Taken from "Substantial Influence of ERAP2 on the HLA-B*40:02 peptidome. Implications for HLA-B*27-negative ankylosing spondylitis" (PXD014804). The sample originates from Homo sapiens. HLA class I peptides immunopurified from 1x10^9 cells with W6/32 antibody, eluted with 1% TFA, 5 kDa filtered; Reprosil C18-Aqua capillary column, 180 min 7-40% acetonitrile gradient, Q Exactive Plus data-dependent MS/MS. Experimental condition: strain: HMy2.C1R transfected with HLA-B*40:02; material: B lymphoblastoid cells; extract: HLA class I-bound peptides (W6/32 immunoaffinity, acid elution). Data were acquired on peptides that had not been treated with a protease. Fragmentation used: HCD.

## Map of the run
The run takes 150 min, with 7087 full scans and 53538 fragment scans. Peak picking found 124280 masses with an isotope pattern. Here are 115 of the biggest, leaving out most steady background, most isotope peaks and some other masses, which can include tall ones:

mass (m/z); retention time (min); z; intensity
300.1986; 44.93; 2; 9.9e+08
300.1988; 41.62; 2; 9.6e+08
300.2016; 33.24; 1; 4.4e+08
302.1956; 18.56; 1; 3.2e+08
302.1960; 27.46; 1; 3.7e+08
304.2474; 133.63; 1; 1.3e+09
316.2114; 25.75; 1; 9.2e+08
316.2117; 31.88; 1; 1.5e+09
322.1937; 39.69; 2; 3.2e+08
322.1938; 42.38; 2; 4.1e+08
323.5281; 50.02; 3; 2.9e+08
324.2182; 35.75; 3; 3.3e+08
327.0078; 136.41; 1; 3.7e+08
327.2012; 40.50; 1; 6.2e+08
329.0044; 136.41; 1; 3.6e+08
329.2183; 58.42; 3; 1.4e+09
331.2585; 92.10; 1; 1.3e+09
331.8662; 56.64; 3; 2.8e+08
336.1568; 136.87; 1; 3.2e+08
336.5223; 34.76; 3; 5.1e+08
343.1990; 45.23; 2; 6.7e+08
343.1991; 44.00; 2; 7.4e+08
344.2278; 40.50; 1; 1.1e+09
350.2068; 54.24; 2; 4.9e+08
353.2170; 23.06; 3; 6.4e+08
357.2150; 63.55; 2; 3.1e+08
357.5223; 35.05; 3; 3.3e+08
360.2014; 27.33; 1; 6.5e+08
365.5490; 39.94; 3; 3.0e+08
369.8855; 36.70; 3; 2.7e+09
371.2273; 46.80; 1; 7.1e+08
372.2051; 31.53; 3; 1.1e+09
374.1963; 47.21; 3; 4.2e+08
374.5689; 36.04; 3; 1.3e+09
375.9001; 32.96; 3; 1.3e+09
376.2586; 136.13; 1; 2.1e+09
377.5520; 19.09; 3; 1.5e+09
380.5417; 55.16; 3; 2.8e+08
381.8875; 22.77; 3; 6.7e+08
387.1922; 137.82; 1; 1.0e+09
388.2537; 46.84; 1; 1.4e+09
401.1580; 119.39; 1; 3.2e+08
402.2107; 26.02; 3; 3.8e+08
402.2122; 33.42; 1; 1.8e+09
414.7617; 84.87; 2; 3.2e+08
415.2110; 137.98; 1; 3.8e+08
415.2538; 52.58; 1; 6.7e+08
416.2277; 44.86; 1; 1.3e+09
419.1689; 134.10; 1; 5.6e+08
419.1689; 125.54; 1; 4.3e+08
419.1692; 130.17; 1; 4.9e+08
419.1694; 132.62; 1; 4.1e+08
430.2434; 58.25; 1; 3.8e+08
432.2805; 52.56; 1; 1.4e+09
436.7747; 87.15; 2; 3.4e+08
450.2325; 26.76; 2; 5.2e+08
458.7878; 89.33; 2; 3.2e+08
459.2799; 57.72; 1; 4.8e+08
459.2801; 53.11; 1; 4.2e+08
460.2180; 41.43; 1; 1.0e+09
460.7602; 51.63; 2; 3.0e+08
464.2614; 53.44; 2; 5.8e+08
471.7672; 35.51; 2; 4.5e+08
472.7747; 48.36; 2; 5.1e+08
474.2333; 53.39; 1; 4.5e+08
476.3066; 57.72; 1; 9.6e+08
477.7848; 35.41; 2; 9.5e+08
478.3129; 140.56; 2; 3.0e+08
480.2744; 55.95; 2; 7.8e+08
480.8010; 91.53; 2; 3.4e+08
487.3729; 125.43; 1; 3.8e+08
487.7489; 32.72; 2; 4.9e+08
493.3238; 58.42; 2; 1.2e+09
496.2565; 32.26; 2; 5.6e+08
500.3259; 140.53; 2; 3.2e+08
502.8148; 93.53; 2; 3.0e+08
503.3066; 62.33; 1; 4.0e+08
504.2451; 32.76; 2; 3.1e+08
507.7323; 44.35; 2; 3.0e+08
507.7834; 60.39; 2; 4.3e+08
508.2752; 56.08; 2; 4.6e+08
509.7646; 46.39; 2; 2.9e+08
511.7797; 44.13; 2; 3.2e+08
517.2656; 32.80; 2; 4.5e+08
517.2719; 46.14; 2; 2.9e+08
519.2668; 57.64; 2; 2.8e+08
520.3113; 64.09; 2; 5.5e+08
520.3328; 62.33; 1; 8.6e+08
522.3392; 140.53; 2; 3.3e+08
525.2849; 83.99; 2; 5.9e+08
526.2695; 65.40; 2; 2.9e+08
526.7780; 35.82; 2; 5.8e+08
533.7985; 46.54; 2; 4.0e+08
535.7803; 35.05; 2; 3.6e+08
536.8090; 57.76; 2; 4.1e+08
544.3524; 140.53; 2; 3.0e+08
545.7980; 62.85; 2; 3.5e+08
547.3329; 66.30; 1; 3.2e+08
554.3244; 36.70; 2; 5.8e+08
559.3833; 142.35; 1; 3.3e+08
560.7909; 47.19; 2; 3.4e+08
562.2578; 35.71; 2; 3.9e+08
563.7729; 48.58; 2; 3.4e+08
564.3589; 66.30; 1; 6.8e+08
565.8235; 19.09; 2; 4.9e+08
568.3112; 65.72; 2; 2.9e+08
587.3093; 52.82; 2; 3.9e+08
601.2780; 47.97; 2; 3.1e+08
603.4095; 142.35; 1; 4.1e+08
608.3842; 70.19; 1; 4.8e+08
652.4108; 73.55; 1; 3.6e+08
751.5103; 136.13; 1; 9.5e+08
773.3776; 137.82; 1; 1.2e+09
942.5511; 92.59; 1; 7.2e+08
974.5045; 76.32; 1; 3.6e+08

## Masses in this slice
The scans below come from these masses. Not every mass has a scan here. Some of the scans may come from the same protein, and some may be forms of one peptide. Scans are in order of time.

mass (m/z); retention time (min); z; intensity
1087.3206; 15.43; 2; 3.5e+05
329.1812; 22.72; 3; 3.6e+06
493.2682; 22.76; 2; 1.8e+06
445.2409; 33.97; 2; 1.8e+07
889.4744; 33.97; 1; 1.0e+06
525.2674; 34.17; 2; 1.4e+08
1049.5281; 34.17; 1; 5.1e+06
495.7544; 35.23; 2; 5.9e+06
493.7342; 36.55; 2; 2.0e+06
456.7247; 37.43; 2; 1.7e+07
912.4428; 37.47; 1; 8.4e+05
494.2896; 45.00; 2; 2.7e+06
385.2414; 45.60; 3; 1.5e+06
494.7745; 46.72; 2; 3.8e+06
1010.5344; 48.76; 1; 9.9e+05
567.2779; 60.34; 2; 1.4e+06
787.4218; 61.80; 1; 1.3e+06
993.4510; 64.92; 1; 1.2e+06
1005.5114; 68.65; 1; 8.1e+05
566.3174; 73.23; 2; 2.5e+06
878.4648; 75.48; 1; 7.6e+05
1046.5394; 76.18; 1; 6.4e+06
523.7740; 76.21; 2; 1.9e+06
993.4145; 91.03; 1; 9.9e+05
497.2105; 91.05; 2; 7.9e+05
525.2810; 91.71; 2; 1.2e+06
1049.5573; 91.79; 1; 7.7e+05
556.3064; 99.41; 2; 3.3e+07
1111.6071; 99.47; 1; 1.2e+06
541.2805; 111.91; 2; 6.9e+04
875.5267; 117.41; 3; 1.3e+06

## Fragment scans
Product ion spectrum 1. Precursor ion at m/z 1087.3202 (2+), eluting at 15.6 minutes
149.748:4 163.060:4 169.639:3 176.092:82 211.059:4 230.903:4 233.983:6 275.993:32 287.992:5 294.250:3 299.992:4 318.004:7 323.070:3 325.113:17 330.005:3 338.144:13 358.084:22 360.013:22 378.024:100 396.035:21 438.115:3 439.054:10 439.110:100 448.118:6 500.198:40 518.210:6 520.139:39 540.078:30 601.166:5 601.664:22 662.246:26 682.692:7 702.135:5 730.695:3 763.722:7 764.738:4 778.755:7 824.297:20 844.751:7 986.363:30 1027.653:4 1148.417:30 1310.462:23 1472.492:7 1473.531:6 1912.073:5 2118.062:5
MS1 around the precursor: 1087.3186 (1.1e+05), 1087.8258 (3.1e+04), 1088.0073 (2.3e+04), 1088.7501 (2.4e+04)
ID: unidentified

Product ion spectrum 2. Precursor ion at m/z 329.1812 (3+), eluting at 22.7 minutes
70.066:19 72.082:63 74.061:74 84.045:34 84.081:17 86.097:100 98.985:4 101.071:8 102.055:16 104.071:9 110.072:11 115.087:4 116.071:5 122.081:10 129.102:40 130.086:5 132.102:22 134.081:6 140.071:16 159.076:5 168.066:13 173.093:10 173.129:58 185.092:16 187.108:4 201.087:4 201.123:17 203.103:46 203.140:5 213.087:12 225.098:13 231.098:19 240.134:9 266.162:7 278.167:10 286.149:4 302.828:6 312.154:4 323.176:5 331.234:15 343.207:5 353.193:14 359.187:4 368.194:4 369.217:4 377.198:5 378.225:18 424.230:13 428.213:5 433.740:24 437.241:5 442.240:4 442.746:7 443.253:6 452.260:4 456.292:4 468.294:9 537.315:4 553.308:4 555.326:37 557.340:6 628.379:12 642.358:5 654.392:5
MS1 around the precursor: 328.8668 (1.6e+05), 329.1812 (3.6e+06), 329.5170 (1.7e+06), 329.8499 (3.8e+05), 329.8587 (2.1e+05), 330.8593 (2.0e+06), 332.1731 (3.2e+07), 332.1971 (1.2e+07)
ID: TETVSHKAL, 99%
Protein: RNA ligase 1 (RLIG1, Q8N999)
Fragment assignments: 86.097 is Imm-L/I, 74.061 is a1, 72.082 is Imm-V, 173.129 is internal TV-28, 203.103 is a2, 555.326 is y5, 84.045 is Imm-E-18, 433.740 is y8-18(2+), 132.102 is y1, 231.098 is b2, 378.225 is y7(2+), 201.123 is internal TV, 84.081 is Imm-K-17, 102.055 is Imm-E, 331.234 is y3, 353.193 is internal SHK, 424.230 is internal SHKA, 225.098 is internal SH, 213.087 is b2-18, 110.072 is Imm-H, 278.167 is y5(2+), 468.294 is y4, 442.746 is y8(2+), 266.162 is internal HK, 203.140 is y2, 654.392 is y6, 323.176 is p-18(3+), 452.260 is internal VSHK, 537.315 is y5-18, 369.217 is y7-18(2+), 187.108 is internal VS

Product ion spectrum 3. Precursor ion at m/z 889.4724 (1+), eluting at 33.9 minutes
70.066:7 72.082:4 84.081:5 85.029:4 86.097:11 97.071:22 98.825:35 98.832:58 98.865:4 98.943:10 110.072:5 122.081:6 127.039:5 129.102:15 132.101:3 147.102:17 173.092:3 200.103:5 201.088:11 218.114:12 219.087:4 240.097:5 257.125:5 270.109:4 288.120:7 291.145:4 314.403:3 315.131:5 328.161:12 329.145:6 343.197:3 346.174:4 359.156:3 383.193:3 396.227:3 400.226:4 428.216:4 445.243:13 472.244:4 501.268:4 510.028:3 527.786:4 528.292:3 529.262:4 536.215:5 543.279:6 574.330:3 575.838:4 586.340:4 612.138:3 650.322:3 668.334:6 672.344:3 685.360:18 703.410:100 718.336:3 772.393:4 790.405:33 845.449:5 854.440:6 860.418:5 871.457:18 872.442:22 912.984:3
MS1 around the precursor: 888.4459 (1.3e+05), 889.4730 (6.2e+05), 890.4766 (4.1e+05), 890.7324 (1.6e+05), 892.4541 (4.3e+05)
ID: GEAGITRSV, 99%
Protein: Zinc finger CCCH-type antiviral protein 1 (ZC3HAV1, Q7Z2W4)
Fragment assignments: 703.410 is y7, 872.442 is p-17, 685.360 is b7, 871.457 is p-18, 445.243 is y4-17, 86.097 is Imm-L/I, 668.334 is b7-17, 315.131 is b4, 72.082 is Imm-V, 772.393 is b8, 501.268 is a6, 529.262 is b6, 428.216 is b5, 343.197 is internal AGIT

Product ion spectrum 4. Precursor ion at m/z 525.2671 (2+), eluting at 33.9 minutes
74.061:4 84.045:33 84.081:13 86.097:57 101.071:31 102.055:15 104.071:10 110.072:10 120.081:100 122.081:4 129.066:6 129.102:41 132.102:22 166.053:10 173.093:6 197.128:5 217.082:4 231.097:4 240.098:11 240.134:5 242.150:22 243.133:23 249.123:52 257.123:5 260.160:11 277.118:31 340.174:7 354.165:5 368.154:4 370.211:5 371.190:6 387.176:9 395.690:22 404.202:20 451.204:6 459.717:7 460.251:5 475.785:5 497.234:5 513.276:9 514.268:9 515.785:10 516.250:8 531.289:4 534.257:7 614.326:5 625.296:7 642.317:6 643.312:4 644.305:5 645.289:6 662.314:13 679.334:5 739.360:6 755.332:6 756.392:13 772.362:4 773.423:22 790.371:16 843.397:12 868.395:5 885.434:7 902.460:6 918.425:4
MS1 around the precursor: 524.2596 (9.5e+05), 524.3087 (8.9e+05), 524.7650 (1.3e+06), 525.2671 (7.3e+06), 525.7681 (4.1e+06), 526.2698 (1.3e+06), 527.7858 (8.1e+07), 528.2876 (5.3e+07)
ID: FEKEQQQL, 99%
Protein: Integrin beta-7 (ITGB7, P26010)
Fragment assignments: 120.081 is Imm-F, 86.097 is Imm-L/I, 249.123 is a2, 84.045 is Imm-E-18, 277.118 is b2, 101.071 is Imm-Q, 243.133 is y2-17, 773.423 is y6, 395.690 is b6(2+), 242.150 is y2-18, 132.102 is y1, 790.371 is b6, 102.055 is Imm-E, 84.081 is Imm-K-17, 756.392 is y6-17, 662.314 is b5, 260.160 is y2, 387.176 is b6-17(2+), 516.250 is b4-18, 885.434 is y7-17, 534.257 is b4, 459.717 is b7(2+), 451.204 is b7-17(2+), 371.190 is y3-17, 902.460 is y7, 645.289 is b5-17, 644.305 is b5-18, 257.123 is internal QQ, 918.425 is b7, 772.362 is b6-18

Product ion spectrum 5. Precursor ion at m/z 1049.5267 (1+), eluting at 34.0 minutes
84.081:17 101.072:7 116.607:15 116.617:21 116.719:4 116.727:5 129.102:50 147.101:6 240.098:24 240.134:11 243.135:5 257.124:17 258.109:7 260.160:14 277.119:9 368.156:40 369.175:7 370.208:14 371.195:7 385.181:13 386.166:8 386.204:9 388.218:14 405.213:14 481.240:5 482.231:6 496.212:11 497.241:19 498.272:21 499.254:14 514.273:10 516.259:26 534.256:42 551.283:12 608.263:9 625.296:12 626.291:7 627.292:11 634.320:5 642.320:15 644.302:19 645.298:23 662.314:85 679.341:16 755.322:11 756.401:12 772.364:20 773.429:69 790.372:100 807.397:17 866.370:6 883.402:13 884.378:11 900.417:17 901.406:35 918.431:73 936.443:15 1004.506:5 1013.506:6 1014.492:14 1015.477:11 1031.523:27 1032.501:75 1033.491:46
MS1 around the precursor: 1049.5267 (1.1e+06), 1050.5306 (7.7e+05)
Same neutral mass as scan 4, in a different charge state and at about the same time. Shared peaks include that scan's b2, b4, b5, b6, b7 and y2.
ID: FEKEQQQL, 99%
Protein: Integrin beta-7 (ITGB7, P26010)
Fragment assignments: 790.372 is b6, 662.314 is b5, 1032.501 is p-17, 918.431 is b7, 534.256 is b4, 368.156 is internal EQQ-18, 901.406 is b7-17, 1031.523 is p-18, 240.098 is internal EQ-18, 772.364 is b6-18, 644.302 is b5-18, 257.124 is internal QQ, 900.417 is b7-18, 84.081 is Imm-K-17, 405.213 is b3, 388.218 is y3, 499.254 is y4-17, 370.208 is y3-18, 260.160 is y2, 385.181 is internal QQQ, 386.204 is internal KEQ, 277.119 is b2, 386.166 is internal EQQ, 258.109 is internal EQ, 101.072 is Imm-Q, 634.320 is a5

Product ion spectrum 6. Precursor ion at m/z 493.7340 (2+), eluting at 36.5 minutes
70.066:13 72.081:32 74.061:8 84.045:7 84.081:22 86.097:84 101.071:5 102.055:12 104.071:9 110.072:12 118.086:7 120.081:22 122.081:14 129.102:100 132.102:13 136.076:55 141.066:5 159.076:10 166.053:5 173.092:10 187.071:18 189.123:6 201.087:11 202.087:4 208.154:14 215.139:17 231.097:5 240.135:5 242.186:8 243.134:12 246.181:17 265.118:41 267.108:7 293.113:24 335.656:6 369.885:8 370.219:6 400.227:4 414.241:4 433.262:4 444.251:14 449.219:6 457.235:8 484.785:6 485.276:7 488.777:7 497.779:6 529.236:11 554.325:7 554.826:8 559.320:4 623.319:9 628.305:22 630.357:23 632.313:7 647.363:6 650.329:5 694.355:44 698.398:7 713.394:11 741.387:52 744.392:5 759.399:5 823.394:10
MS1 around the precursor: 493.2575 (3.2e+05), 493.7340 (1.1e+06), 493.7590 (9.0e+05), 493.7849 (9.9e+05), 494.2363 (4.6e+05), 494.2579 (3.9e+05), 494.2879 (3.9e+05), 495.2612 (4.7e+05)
ID: YEASM(ox)TRL, 99%
Protein: Carnitine O-palmitoyltransferase 1, liver isoform (CPT1A, P50416)
Fragment assignments: 86.097 is Imm-L/I, 136.076 is Imm-Y, 694.355 is y6, 265.118 is a2, 293.113 is b2, 630.357 is y6-64, 132.102 is y1, 102.055 is Imm-E, 823.394 is y7, 623.319 is y5, 74.061 is Imm-T, 84.045 is Imm-E-18, 759.399 is y7-64, 559.320 is y5-64

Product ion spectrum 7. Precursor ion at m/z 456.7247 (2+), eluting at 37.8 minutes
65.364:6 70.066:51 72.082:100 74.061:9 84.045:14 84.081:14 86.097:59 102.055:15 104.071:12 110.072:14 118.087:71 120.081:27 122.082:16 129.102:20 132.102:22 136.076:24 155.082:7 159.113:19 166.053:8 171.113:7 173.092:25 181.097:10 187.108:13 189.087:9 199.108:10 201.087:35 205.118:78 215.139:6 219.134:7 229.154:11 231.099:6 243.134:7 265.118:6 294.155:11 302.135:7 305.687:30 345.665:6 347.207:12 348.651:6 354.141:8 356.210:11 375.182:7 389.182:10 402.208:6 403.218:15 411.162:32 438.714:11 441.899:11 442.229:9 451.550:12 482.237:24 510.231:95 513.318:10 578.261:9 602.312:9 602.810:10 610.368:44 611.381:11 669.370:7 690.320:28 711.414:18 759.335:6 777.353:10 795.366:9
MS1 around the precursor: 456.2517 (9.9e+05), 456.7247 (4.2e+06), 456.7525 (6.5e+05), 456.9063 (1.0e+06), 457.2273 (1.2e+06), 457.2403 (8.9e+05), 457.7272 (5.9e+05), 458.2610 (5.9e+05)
ID: SEHGVPTSV, 99%
Protein: Striatin-4 (STRN4, Q9NRL3)
Fragment assignments: 72.082 is Imm-V, 510.231 is b5, 205.118 is y2, 118.087 is y1, 70.066 is Imm-P, 411.162 is b4, 690.320 is b7-18, 482.237 is a5, 102.055 is Imm-E, 403.218 is y4, 84.045 is Imm-E-18, 110.072 is Imm-H, 187.108 is y2-18, 294.155 is internal HGV, 199.108 is internal PT, 389.182 is b8-18(2+), 777.353 is b8-18, 181.097 is internal PT-18, 189.087 is a2, 795.366 is b8, 74.061 is Imm-T, 354.141 is b3, 171.113 is internal PT-28, 345.665 is b7-18(2+)

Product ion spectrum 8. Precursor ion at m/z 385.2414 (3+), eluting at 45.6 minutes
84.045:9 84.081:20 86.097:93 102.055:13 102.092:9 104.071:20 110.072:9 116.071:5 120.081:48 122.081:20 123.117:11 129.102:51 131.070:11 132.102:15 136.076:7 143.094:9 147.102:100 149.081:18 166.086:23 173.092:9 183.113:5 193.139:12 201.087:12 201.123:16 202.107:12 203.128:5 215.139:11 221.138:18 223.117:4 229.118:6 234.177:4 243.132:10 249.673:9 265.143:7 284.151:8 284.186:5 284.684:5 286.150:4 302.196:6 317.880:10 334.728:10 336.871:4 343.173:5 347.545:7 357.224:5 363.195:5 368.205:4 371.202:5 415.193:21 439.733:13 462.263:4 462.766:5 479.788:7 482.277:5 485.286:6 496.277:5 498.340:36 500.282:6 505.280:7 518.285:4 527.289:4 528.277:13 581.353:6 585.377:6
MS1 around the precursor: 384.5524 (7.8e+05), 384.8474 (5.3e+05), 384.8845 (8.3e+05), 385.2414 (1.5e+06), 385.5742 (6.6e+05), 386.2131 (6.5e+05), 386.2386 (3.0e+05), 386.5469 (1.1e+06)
ID: REEIKPIRL, 99%
Protein: Carnitine O-palmitoyltransferase 1, liver isoform (CPT1A, P50416)
Fragment assignments: 86.097 is Imm-L/I, 498.340 is y4, 415.193 is b3, 84.081 is Imm-K-17, 132.102 is y1, 102.055 is Imm-E, 528.277 is b4, 84.045 is Imm-E-18, 249.673 is y4(2+), 500.282 is a4, 286.150 is b2

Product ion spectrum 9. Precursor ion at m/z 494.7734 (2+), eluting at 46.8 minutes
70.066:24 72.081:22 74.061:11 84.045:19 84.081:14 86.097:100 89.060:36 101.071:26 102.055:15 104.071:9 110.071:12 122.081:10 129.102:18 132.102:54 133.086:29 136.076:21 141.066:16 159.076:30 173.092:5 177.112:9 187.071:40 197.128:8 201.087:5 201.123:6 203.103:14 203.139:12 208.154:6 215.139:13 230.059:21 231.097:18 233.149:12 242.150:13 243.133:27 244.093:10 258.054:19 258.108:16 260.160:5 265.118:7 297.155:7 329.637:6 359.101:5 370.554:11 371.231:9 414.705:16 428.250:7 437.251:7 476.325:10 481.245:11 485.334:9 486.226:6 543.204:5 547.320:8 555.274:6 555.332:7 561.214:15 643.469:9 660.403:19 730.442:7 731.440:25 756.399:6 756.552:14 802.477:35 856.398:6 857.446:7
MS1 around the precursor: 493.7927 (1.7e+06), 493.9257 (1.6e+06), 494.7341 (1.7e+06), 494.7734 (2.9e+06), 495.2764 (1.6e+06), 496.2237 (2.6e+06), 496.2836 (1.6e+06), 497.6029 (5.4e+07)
ID: GEAALRGTTL, 99%
Protein: Tether containing UBX domain for GLUT4 (ASPSCR1, Q9BZE9)
Fragment assignments: 86.097 is Imm-L/I, 132.102 is y1, 187.071 is b2, 802.477 is y8, 159.076 is a2, 731.440 is y7, 84.045 is Imm-E-18, 660.403 is y6, 258.108 is b3, 102.055 is Imm-E, 215.139 is y2-18, 233.149 is y2, 74.061 is Imm-T, 547.320 is y5, 857.446 is b9, 756.399 is b8

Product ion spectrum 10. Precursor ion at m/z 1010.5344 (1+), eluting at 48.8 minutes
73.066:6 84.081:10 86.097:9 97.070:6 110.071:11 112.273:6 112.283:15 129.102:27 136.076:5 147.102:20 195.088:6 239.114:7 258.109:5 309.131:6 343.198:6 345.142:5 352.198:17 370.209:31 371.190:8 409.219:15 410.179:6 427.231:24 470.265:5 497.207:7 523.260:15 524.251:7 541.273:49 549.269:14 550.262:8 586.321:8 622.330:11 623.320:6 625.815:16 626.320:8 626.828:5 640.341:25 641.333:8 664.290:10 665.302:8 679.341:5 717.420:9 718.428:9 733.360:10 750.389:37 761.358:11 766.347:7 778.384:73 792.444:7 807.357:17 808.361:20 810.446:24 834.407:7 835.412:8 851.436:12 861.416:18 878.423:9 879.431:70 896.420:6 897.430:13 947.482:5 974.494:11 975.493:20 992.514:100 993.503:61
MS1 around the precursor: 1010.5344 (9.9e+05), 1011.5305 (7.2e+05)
ID: AEGIVNGHTL, 90%
Protein: Elongator complex protein 4 (ELP4, Q96EB1)
Fragment assignments: 992.514 is p-18, 778.384 is b8, 879.431 is b9, 993.503 is p-17, 541.273 is y5, 750.389 is a8, 370.209 is y3, 640.341 is y6, 810.446 is y8, 427.231 is y4, 861.416 is b9-18, 352.198 is y3-18, 523.260 is y5-18, 409.219 is y4-18, 851.436 is a9, 761.358 is b8-17, 110.071 is Imm-H, 622.330 is y6-18, 86.097 is Imm-L/I, 371.190 is b4, 641.333 is b7, 792.444 is y8-18, 239.114 is internal HT, 524.251 is y5-17, 623.320 is b7-18, 195.088 is internal GH, 410.179 is internal NGHT, 309.131 is internal NGH, 343.198 is a4, 470.265 is b5, 258.109 is b3
Further peaks fit a co-eluting peptide: YEKQDTLL/1 at m/z 1009.52, with 549.269 is b4, 664.290 is b5, 717.420 is y6, 878.423 is b7

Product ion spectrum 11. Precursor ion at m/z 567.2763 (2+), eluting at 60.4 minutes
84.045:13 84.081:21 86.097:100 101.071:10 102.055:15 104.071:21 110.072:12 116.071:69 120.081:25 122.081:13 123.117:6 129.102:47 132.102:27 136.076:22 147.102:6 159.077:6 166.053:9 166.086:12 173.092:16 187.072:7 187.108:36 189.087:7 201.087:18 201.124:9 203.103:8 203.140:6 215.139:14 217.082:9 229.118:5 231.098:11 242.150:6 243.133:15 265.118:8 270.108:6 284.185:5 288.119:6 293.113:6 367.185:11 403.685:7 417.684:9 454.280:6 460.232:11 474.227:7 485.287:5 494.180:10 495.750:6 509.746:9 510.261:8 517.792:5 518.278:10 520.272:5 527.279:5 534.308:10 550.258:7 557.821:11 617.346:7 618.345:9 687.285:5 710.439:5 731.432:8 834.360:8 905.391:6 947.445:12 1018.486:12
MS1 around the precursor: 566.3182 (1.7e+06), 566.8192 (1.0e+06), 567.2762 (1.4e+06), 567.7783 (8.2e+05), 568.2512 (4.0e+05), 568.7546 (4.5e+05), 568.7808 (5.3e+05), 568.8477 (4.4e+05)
ID: no peptide assigned

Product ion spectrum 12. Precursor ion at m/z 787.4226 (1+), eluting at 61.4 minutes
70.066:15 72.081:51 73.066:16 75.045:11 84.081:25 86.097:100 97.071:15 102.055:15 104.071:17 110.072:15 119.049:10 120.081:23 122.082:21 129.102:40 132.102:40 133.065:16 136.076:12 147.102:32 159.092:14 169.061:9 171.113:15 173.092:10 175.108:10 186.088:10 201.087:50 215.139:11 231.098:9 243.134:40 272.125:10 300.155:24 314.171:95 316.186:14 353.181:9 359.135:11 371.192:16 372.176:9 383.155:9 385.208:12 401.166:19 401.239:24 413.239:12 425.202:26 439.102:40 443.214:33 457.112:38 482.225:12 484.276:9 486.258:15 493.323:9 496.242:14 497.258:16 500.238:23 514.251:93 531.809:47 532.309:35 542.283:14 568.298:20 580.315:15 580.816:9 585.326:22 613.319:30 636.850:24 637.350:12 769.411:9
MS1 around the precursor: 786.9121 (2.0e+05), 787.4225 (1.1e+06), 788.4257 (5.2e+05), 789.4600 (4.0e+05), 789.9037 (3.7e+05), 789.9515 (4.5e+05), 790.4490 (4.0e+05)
ID: AELEAVGV, 99%
Protein: Glycerol-3-phosphate phosphatase (PGP, A6NDG6)
Fragment assignments: 86.097 is Imm-L/I, 314.171 is b3, 514.251 is b5, 72.081 is Imm-V, 201.087 is b2, 443.214 is b4, 613.319 is b6, 425.202 is b4-18, 300.155 is internal EAV, 585.326 is a6, 102.055 is Imm-E, 486.258 is a5, 496.242 is b5-18, 413.239 is internal LEAV, 173.092 is a2, 175.108 is y2, 372.176 is internal ELE, 769.411 is p-18

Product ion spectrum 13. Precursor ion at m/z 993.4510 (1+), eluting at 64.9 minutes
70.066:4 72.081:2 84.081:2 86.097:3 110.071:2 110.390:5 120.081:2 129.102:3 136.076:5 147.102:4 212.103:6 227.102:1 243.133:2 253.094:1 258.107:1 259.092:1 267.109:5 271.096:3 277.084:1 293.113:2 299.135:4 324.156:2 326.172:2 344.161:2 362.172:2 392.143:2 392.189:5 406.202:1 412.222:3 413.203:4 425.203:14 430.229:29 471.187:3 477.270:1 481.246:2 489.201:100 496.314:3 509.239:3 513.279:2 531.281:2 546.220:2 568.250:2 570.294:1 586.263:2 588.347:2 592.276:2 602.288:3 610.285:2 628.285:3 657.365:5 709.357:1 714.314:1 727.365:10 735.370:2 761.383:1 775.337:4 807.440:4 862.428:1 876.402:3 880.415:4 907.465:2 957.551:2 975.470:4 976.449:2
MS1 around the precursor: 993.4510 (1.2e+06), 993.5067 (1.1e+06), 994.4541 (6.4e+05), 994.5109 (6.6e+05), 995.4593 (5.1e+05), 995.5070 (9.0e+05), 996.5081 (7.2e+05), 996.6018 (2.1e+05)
ID: EEFGTPNSL, 99%
Protein: BTB/POZ domain-containing protein 7 (BTBD7, Q9P203)
Fragment assignments: 430.229 is y4, 413.203 is y4-17, 70.066 is Imm-P, 775.337 is b7, 412.222 is y4-18, 86.097 is Imm-L/I, 546.220 is b5-18, 531.281 is y5, 120.081 is Imm-F, 735.370 is y7, 570.294 is y6-18, 259.092 is b2

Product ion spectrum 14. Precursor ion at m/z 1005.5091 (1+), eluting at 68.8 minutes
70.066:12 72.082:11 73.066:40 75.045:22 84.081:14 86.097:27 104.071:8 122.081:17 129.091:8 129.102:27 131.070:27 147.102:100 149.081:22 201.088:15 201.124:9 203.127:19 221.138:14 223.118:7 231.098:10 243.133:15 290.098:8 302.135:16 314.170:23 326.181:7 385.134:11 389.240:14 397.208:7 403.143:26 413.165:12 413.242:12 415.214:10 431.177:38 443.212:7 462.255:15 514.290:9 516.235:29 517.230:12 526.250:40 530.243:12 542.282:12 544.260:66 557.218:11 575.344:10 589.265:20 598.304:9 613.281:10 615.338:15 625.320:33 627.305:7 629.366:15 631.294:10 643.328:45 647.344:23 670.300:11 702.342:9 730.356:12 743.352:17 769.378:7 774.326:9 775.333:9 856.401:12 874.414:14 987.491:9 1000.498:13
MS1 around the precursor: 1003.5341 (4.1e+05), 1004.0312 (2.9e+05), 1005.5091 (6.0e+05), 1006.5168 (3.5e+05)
ID: TEAELVSGSL, 99%
Protein: F-BAR and double SH3 domains protein 2 (FCHSD2, O94868)
Fragment assignments: 544.260 is b5, 643.328 is b6, 526.250 is b5-18, 431.177 is b4, 625.320 is b6-18, 86.097 is Imm-L/I, 314.170 is internal AEL, 302.135 is b3, 615.338 is a6, 462.255 is y5, 874.414 is b9, 730.356 is b7, 413.242 is internal AELV, 856.401 is b9-18, 72.082 is Imm-V, 231.098 is b2, 575.344 is y6, 987.491 is p-18, 201.124 is y2-18, 769.378 is b8-18, 443.212 is internal EAEL

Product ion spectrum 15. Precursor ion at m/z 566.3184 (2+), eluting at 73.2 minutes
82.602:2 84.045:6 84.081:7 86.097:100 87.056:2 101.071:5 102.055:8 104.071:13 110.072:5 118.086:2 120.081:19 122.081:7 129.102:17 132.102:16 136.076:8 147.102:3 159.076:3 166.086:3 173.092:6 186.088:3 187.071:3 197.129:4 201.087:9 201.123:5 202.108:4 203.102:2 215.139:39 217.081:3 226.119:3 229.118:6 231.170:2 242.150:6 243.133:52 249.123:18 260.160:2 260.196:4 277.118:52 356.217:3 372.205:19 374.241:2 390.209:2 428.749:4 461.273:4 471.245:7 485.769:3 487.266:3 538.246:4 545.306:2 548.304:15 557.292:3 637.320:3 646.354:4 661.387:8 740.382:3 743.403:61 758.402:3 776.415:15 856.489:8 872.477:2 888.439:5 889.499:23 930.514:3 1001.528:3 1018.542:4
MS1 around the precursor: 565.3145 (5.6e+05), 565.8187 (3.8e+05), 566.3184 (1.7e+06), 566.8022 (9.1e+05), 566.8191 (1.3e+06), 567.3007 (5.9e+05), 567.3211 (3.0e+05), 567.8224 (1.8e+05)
ID: LEIDISSNKL, 99%
Protein: Leucine-rich repeat serine/threonine-protein kinase 1 (LRRK1, Q38SD2)
Fragment assignments: 86.097 is Imm-L/I, 243.133 is b2, 215.139 is a2, 889.499 is y8, 132.102 is y1, 776.415 is y7, 548.304 is y5, 661.387 is y6, 102.055 is Imm-E, 84.081 is Imm-K-17, 471.245 is b4, 229.118 is internal ID, 84.045 is Imm-E-18, 201.123 is internal IS, 1018.542 is y9, 461.273 is y4, 260.196 is y2, 740.382 is b7-18, 356.217 is b3, 872.477 is y8-17, 374.241 is y3, 87.056 is Imm-N

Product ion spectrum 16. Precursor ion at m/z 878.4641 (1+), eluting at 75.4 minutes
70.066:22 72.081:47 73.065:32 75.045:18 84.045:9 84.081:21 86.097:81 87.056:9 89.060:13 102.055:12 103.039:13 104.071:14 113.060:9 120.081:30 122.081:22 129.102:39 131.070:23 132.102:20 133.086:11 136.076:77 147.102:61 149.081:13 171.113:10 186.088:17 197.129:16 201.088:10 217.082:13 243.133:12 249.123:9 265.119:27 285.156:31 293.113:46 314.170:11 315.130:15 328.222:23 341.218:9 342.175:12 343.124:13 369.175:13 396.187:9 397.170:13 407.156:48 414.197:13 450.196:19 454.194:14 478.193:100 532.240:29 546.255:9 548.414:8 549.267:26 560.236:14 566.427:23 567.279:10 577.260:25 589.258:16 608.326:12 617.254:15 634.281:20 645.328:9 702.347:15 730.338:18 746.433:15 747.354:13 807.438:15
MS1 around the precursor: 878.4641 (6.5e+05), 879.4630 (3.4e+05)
ID: YENAVGIL, 99%
Protein: Golgin subfamily A member 3 (GOLGA3, Q08378)
Fragment assignments: 478.193 is b4, 86.097 is Imm-L/I, 136.076 is Imm-Y, 407.156 is b3, 72.081 is Imm-V, 293.113 is b2, 285.156 is internal NAV, 265.119 is a2, 549.267 is a5, 577.260 is b5, 634.281 is b6, 132.102 is y1, 450.196 is a4, 730.338 is b7-17, 315.130 is internal ENA, 617.254 is b6-17, 560.236 is b5-17, 414.197 is internal ENAV, 342.175 is internal NAVG, 102.055 is Imm-E, 84.045 is Imm-E-18, 87.056 is Imm-N, 341.218 is internal AVGI

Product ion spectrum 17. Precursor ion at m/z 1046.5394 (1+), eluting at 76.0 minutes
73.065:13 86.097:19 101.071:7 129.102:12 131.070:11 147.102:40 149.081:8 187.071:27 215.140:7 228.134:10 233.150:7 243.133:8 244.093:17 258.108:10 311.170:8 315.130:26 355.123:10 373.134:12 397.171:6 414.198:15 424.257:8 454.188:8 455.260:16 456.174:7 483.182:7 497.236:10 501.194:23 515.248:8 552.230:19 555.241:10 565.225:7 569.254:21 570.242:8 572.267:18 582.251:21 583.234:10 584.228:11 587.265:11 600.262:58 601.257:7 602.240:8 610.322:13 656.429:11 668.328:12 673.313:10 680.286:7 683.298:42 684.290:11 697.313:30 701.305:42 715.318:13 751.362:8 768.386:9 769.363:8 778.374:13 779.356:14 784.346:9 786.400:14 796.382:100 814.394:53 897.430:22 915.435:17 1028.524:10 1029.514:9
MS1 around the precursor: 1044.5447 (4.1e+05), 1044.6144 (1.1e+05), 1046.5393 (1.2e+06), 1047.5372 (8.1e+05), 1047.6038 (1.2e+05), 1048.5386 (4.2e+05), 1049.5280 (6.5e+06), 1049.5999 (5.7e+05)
ID: GEGEQVTITL, 99%
Protein: ELL-associated factor 2 (EAF2, Q96CJ1)
Fragment assignments: 796.382 is b8-18, 600.262 is b6, 814.394 is b8, 701.305 is b7, 683.298 is b7-18, 187.071 is b2, 315.130 is internal GEQ, 501.194 is b5, 897.430 is b9-18, 582.251 is b6-18, 86.097 is Imm-L/I, 572.267 is a6, 244.093 is b3, 915.435 is b9, 414.198 is internal GEQV, 786.400 is a8, 373.134 is b4, 684.290 is b7-17, 228.134 is internal QV, 1028.524 is p-18, 673.313 is a7, 583.234 is b6-17, 258.108 is internal EQ, 1029.514 is p-17, 101.071 is Imm-Q, 215.140 is y2-18, 483.182 is b5-18, 233.150 is y2

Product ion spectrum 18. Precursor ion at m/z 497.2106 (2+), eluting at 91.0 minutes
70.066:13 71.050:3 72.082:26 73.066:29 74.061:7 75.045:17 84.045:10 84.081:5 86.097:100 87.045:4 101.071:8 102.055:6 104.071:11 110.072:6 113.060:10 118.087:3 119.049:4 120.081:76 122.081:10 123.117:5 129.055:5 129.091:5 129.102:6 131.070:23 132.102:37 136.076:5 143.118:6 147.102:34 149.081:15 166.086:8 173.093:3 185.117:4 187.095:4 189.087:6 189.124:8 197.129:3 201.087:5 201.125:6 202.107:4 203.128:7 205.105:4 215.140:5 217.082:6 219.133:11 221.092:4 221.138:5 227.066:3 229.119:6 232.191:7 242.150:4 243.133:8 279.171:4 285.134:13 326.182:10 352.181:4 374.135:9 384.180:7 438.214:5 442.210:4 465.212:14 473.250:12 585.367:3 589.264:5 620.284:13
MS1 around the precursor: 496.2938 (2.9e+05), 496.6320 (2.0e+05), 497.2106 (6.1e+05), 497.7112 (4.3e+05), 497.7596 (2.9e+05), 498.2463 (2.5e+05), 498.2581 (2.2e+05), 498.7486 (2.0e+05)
ID: (pyro)-QDFM(ox)FHGI, 99%
Protein: Condensin-2 complex subunit G2 (NCAPG2, Q86XI2)
Fragment assignments: 86.097 is Imm-L/I, 120.081 is Imm-F, 132.102 is y1, 465.212 is p-64(2+), 620.284 is y5, 285.134 is internal FH, 473.250 is y4, 326.182 is y3, 84.045 is a1, 374.135 is b3, 101.071 is Imm-Q, 189.124 is y2, 384.180 is y6(2+), 110.072 is Imm-H, 352.181 is y6-64(2+), 227.066 is b2

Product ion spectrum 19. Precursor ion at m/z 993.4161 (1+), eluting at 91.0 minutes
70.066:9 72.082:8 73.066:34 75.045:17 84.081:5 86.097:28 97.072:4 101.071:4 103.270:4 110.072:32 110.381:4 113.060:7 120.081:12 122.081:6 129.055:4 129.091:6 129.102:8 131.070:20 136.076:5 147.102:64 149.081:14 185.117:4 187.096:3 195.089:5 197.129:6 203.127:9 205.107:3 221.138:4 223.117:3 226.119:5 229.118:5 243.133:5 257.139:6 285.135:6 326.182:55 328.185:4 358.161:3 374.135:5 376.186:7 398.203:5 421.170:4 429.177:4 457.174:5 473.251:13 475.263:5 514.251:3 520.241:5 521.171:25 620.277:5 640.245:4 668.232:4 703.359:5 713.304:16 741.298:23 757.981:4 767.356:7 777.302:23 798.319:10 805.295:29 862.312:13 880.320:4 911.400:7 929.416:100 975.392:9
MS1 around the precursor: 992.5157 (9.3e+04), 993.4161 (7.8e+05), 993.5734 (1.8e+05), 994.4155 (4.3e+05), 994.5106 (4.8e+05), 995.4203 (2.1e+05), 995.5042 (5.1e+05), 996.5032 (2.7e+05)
The same neutral mass as scan 18, in a different charge state and at about the same time. Shared peaks include scan 18's b3, y3, y4 and y5.
ID: (pyro)-QDFM(ox)FHGI, 99%
Protein: Condensin-2 complex subunit G2 (NCAPG2, Q86XI2)
Fragment assignments: 929.416 is p-64, 326.182 is y3, 110.072 is Imm-H, 805.295 is b6, 86.097 is Imm-L/I, 521.171 is b4, 741.298 is b6-64, 777.302 is a6, 473.251 is y4, 862.312 is b7, 120.081 is Imm-F, 798.319 is b7-64, 975.392 is p-18, 767.356 is y6, 703.359 is y6-64, 620.277 is y5, 374.135 is b3, 457.174 is b4-64, 640.245 is a5, 101.071 is Imm-Q, 668.232 is b5

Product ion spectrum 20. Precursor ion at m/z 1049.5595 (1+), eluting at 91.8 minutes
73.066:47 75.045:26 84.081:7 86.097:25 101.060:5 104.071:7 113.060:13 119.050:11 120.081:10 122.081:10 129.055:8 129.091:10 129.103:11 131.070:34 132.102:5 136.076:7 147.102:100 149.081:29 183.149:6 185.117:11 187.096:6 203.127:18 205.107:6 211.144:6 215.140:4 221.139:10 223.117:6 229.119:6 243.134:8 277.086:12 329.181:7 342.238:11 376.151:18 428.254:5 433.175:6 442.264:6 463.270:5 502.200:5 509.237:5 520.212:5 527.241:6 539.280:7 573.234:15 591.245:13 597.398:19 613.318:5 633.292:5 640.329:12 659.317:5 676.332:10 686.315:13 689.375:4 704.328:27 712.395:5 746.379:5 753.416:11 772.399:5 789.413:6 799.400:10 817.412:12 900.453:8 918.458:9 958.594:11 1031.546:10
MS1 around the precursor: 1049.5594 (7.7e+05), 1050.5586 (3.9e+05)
ID: M(ox)EVGSALLTL, 99%
Protein: Striatin-4 (STRN4, Q9NRL3)
Fragment assignments: 704.328 is b7, 86.097 is Imm-L/I, 376.151 is b3, 573.234 is b6-18, 686.315 is b7-18, 591.245 is b6, 640.329 is b7-64, 277.086 is b2, 817.412 is b8, 753.416 is b8-64, 1031.546 is p-18, 799.400 is b8-18, 676.332 is a7, 918.458 is b9, 900.453 is b9-18, 329.181 is internal GSAL, 789.413 is a8, 433.175 is b4, 520.212 is b5, 502.200 is b5-18, 132.102 is y1, 215.140 is y2-18

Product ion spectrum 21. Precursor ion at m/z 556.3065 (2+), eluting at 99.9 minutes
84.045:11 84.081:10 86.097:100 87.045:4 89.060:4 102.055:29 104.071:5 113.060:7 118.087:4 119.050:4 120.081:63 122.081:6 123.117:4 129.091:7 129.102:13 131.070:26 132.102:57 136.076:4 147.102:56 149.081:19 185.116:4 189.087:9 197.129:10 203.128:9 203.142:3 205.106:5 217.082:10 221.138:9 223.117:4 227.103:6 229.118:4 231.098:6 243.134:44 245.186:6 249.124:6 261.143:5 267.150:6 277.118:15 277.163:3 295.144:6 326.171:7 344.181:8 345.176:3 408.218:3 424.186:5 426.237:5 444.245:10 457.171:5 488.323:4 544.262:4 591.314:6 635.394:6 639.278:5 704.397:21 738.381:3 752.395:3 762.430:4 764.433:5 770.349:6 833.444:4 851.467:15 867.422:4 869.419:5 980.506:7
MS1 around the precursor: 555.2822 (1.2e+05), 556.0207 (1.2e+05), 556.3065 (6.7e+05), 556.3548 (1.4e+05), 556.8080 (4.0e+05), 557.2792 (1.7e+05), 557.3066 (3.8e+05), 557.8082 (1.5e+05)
ID: SEKVIFFEL, 98%
Protein: Transmembrane emp24 domain-containing protein 5 (TMED5, Q9Y3A6)
Fragment assignments: 86.097 is Imm-L/I, 120.081 is Imm-F, 132.102 is y1, 243.134 is y2-18, 102.055 is Imm-E, 704.397 is b6, 277.118 is internal FE, 851.467 is b7, 84.045 is Imm-E-18, 444.245 is b4, 217.082 is b2, 84.081 is Imm-K-17, 189.087 is a2, 980.506 is b8, 267.150 is internal FF-28, 295.144 is internal FF, 249.124 is internal FE-28, 424.186 is internal FFE, 426.237 is b7(2+), 261.143 is y2, 488.323 is internal KVIF, 345.176 is b3

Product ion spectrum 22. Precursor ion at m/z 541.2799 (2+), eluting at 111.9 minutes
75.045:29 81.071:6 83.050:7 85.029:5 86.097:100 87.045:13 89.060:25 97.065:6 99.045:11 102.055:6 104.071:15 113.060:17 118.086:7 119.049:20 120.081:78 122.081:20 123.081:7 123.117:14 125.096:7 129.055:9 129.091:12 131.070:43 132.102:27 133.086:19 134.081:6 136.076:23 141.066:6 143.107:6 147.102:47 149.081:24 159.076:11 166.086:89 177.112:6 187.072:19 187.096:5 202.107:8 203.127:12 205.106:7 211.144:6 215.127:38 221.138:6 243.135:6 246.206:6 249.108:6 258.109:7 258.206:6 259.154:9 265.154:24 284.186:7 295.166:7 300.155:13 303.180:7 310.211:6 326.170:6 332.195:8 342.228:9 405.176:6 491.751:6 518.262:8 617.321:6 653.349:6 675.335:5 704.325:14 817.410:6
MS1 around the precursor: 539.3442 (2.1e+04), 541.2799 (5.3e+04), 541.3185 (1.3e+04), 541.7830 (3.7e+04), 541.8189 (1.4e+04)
ID: GELGEAFIVF, 98%
Protein: RNA-binding protein 12 (RBM12, Q9NTZ6)
Fragment assignments: 86.097 is Imm-L/I, 166.086 is y1, 120.081 is Imm-F, 265.154 is y2, 187.072 is b2, 704.325 is b7, 300.155 is b3, 159.076 is a2, 332.195 is internal AFI, 258.109 is internal GEA, 102.055 is Imm-E, 405.176 is internal GEAF, 817.410 is b8

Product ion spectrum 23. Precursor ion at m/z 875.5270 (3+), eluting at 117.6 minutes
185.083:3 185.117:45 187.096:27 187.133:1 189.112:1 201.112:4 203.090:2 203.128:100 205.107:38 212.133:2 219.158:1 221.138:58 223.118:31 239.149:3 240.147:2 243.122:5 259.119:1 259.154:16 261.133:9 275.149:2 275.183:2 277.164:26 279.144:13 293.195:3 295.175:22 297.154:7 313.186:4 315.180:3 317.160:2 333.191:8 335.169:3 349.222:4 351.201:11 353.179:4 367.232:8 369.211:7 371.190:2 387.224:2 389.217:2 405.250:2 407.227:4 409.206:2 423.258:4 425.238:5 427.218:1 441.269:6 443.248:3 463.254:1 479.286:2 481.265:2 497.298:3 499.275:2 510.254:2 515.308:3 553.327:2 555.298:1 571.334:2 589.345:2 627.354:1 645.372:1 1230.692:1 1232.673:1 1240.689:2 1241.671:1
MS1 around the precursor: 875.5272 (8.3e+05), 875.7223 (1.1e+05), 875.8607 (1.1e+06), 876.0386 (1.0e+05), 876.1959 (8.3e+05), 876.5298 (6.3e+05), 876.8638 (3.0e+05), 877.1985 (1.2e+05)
ID: unidentified

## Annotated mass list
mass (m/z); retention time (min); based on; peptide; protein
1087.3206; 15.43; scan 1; unassigned; -
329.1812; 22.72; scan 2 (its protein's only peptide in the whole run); TETVSHKAL; RLIG1 (rests on one peptide)
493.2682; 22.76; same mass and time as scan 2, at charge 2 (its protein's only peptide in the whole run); TETVSHKAL; RLIG1 (rests on one peptide)
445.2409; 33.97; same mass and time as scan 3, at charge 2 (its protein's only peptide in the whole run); GEAGITRSV; ZC3HAV1 (rests on one peptide)
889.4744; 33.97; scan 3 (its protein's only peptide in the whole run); GEAGITRSV; ZC3HAV1 (rests on one peptide)
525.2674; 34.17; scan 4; FEKEQQQL; ITGB7
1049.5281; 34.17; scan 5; FEKEQQQL; ITGB7
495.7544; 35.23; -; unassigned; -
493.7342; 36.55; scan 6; YEASM(ox)TRL; CPT1A
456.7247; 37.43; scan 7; SEHGVPTSV; STRN4
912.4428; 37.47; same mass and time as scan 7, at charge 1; SEHGVPTSV; STRN4
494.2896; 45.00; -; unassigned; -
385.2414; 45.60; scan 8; REEIKPIRL; CPT1A
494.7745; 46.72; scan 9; GEAALRGTTL; ASPSCR1
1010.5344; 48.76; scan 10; AEGIVNGHTL; ELP4
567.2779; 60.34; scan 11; unassigned; -
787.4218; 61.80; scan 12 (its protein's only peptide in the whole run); AELEAVGV; PGP (rests on one peptide)
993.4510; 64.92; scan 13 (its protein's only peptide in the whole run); EEFGTPNSL; BTBD7 (rests on one peptide)
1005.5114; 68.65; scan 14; TEAELVSGSL; FCHSD2
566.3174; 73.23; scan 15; LEIDISSNKL; LRRK1
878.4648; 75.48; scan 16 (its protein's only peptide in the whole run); YENAVGIL; GOLGA3 (rests on one peptide)
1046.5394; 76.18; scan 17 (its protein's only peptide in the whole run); GEGEQVTITL; EAF2 (rests on one peptide)
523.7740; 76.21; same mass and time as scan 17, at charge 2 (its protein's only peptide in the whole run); GEGEQVTITL; EAF2 (rests on one peptide)
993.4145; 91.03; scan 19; (pyro)-QDFM(ox)FHGI; NCAPG2
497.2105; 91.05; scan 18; (pyro)-QDFM(ox)FHGI; NCAPG2
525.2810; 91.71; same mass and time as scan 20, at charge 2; M(ox)EVGSALLTL; STRN4
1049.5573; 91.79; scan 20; M(ox)EVGSALLTL; STRN4
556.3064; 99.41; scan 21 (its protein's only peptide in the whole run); SEKVIFFEL; TMED5 (rests on one peptide)
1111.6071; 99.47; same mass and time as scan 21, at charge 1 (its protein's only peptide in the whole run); SEKVIFFEL; TMED5 (rests on one peptide)
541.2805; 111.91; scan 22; GELGEAFIVF; RBM12
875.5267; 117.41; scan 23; unassigned; -

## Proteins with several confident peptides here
- Scans 6 and 8: 2 peptides of Carnitine O-palmitoyltransferase 1, liver isoform (CPT1A, P50416). These scans cover residues 288-296 and 589-596 of its 773 residues.
- Scans 7 and 20: 2 peptides of Striatin-4 (STRN4, Q9NRL3). These scans cover residues 588-596 and 620-629 of its 753 residues.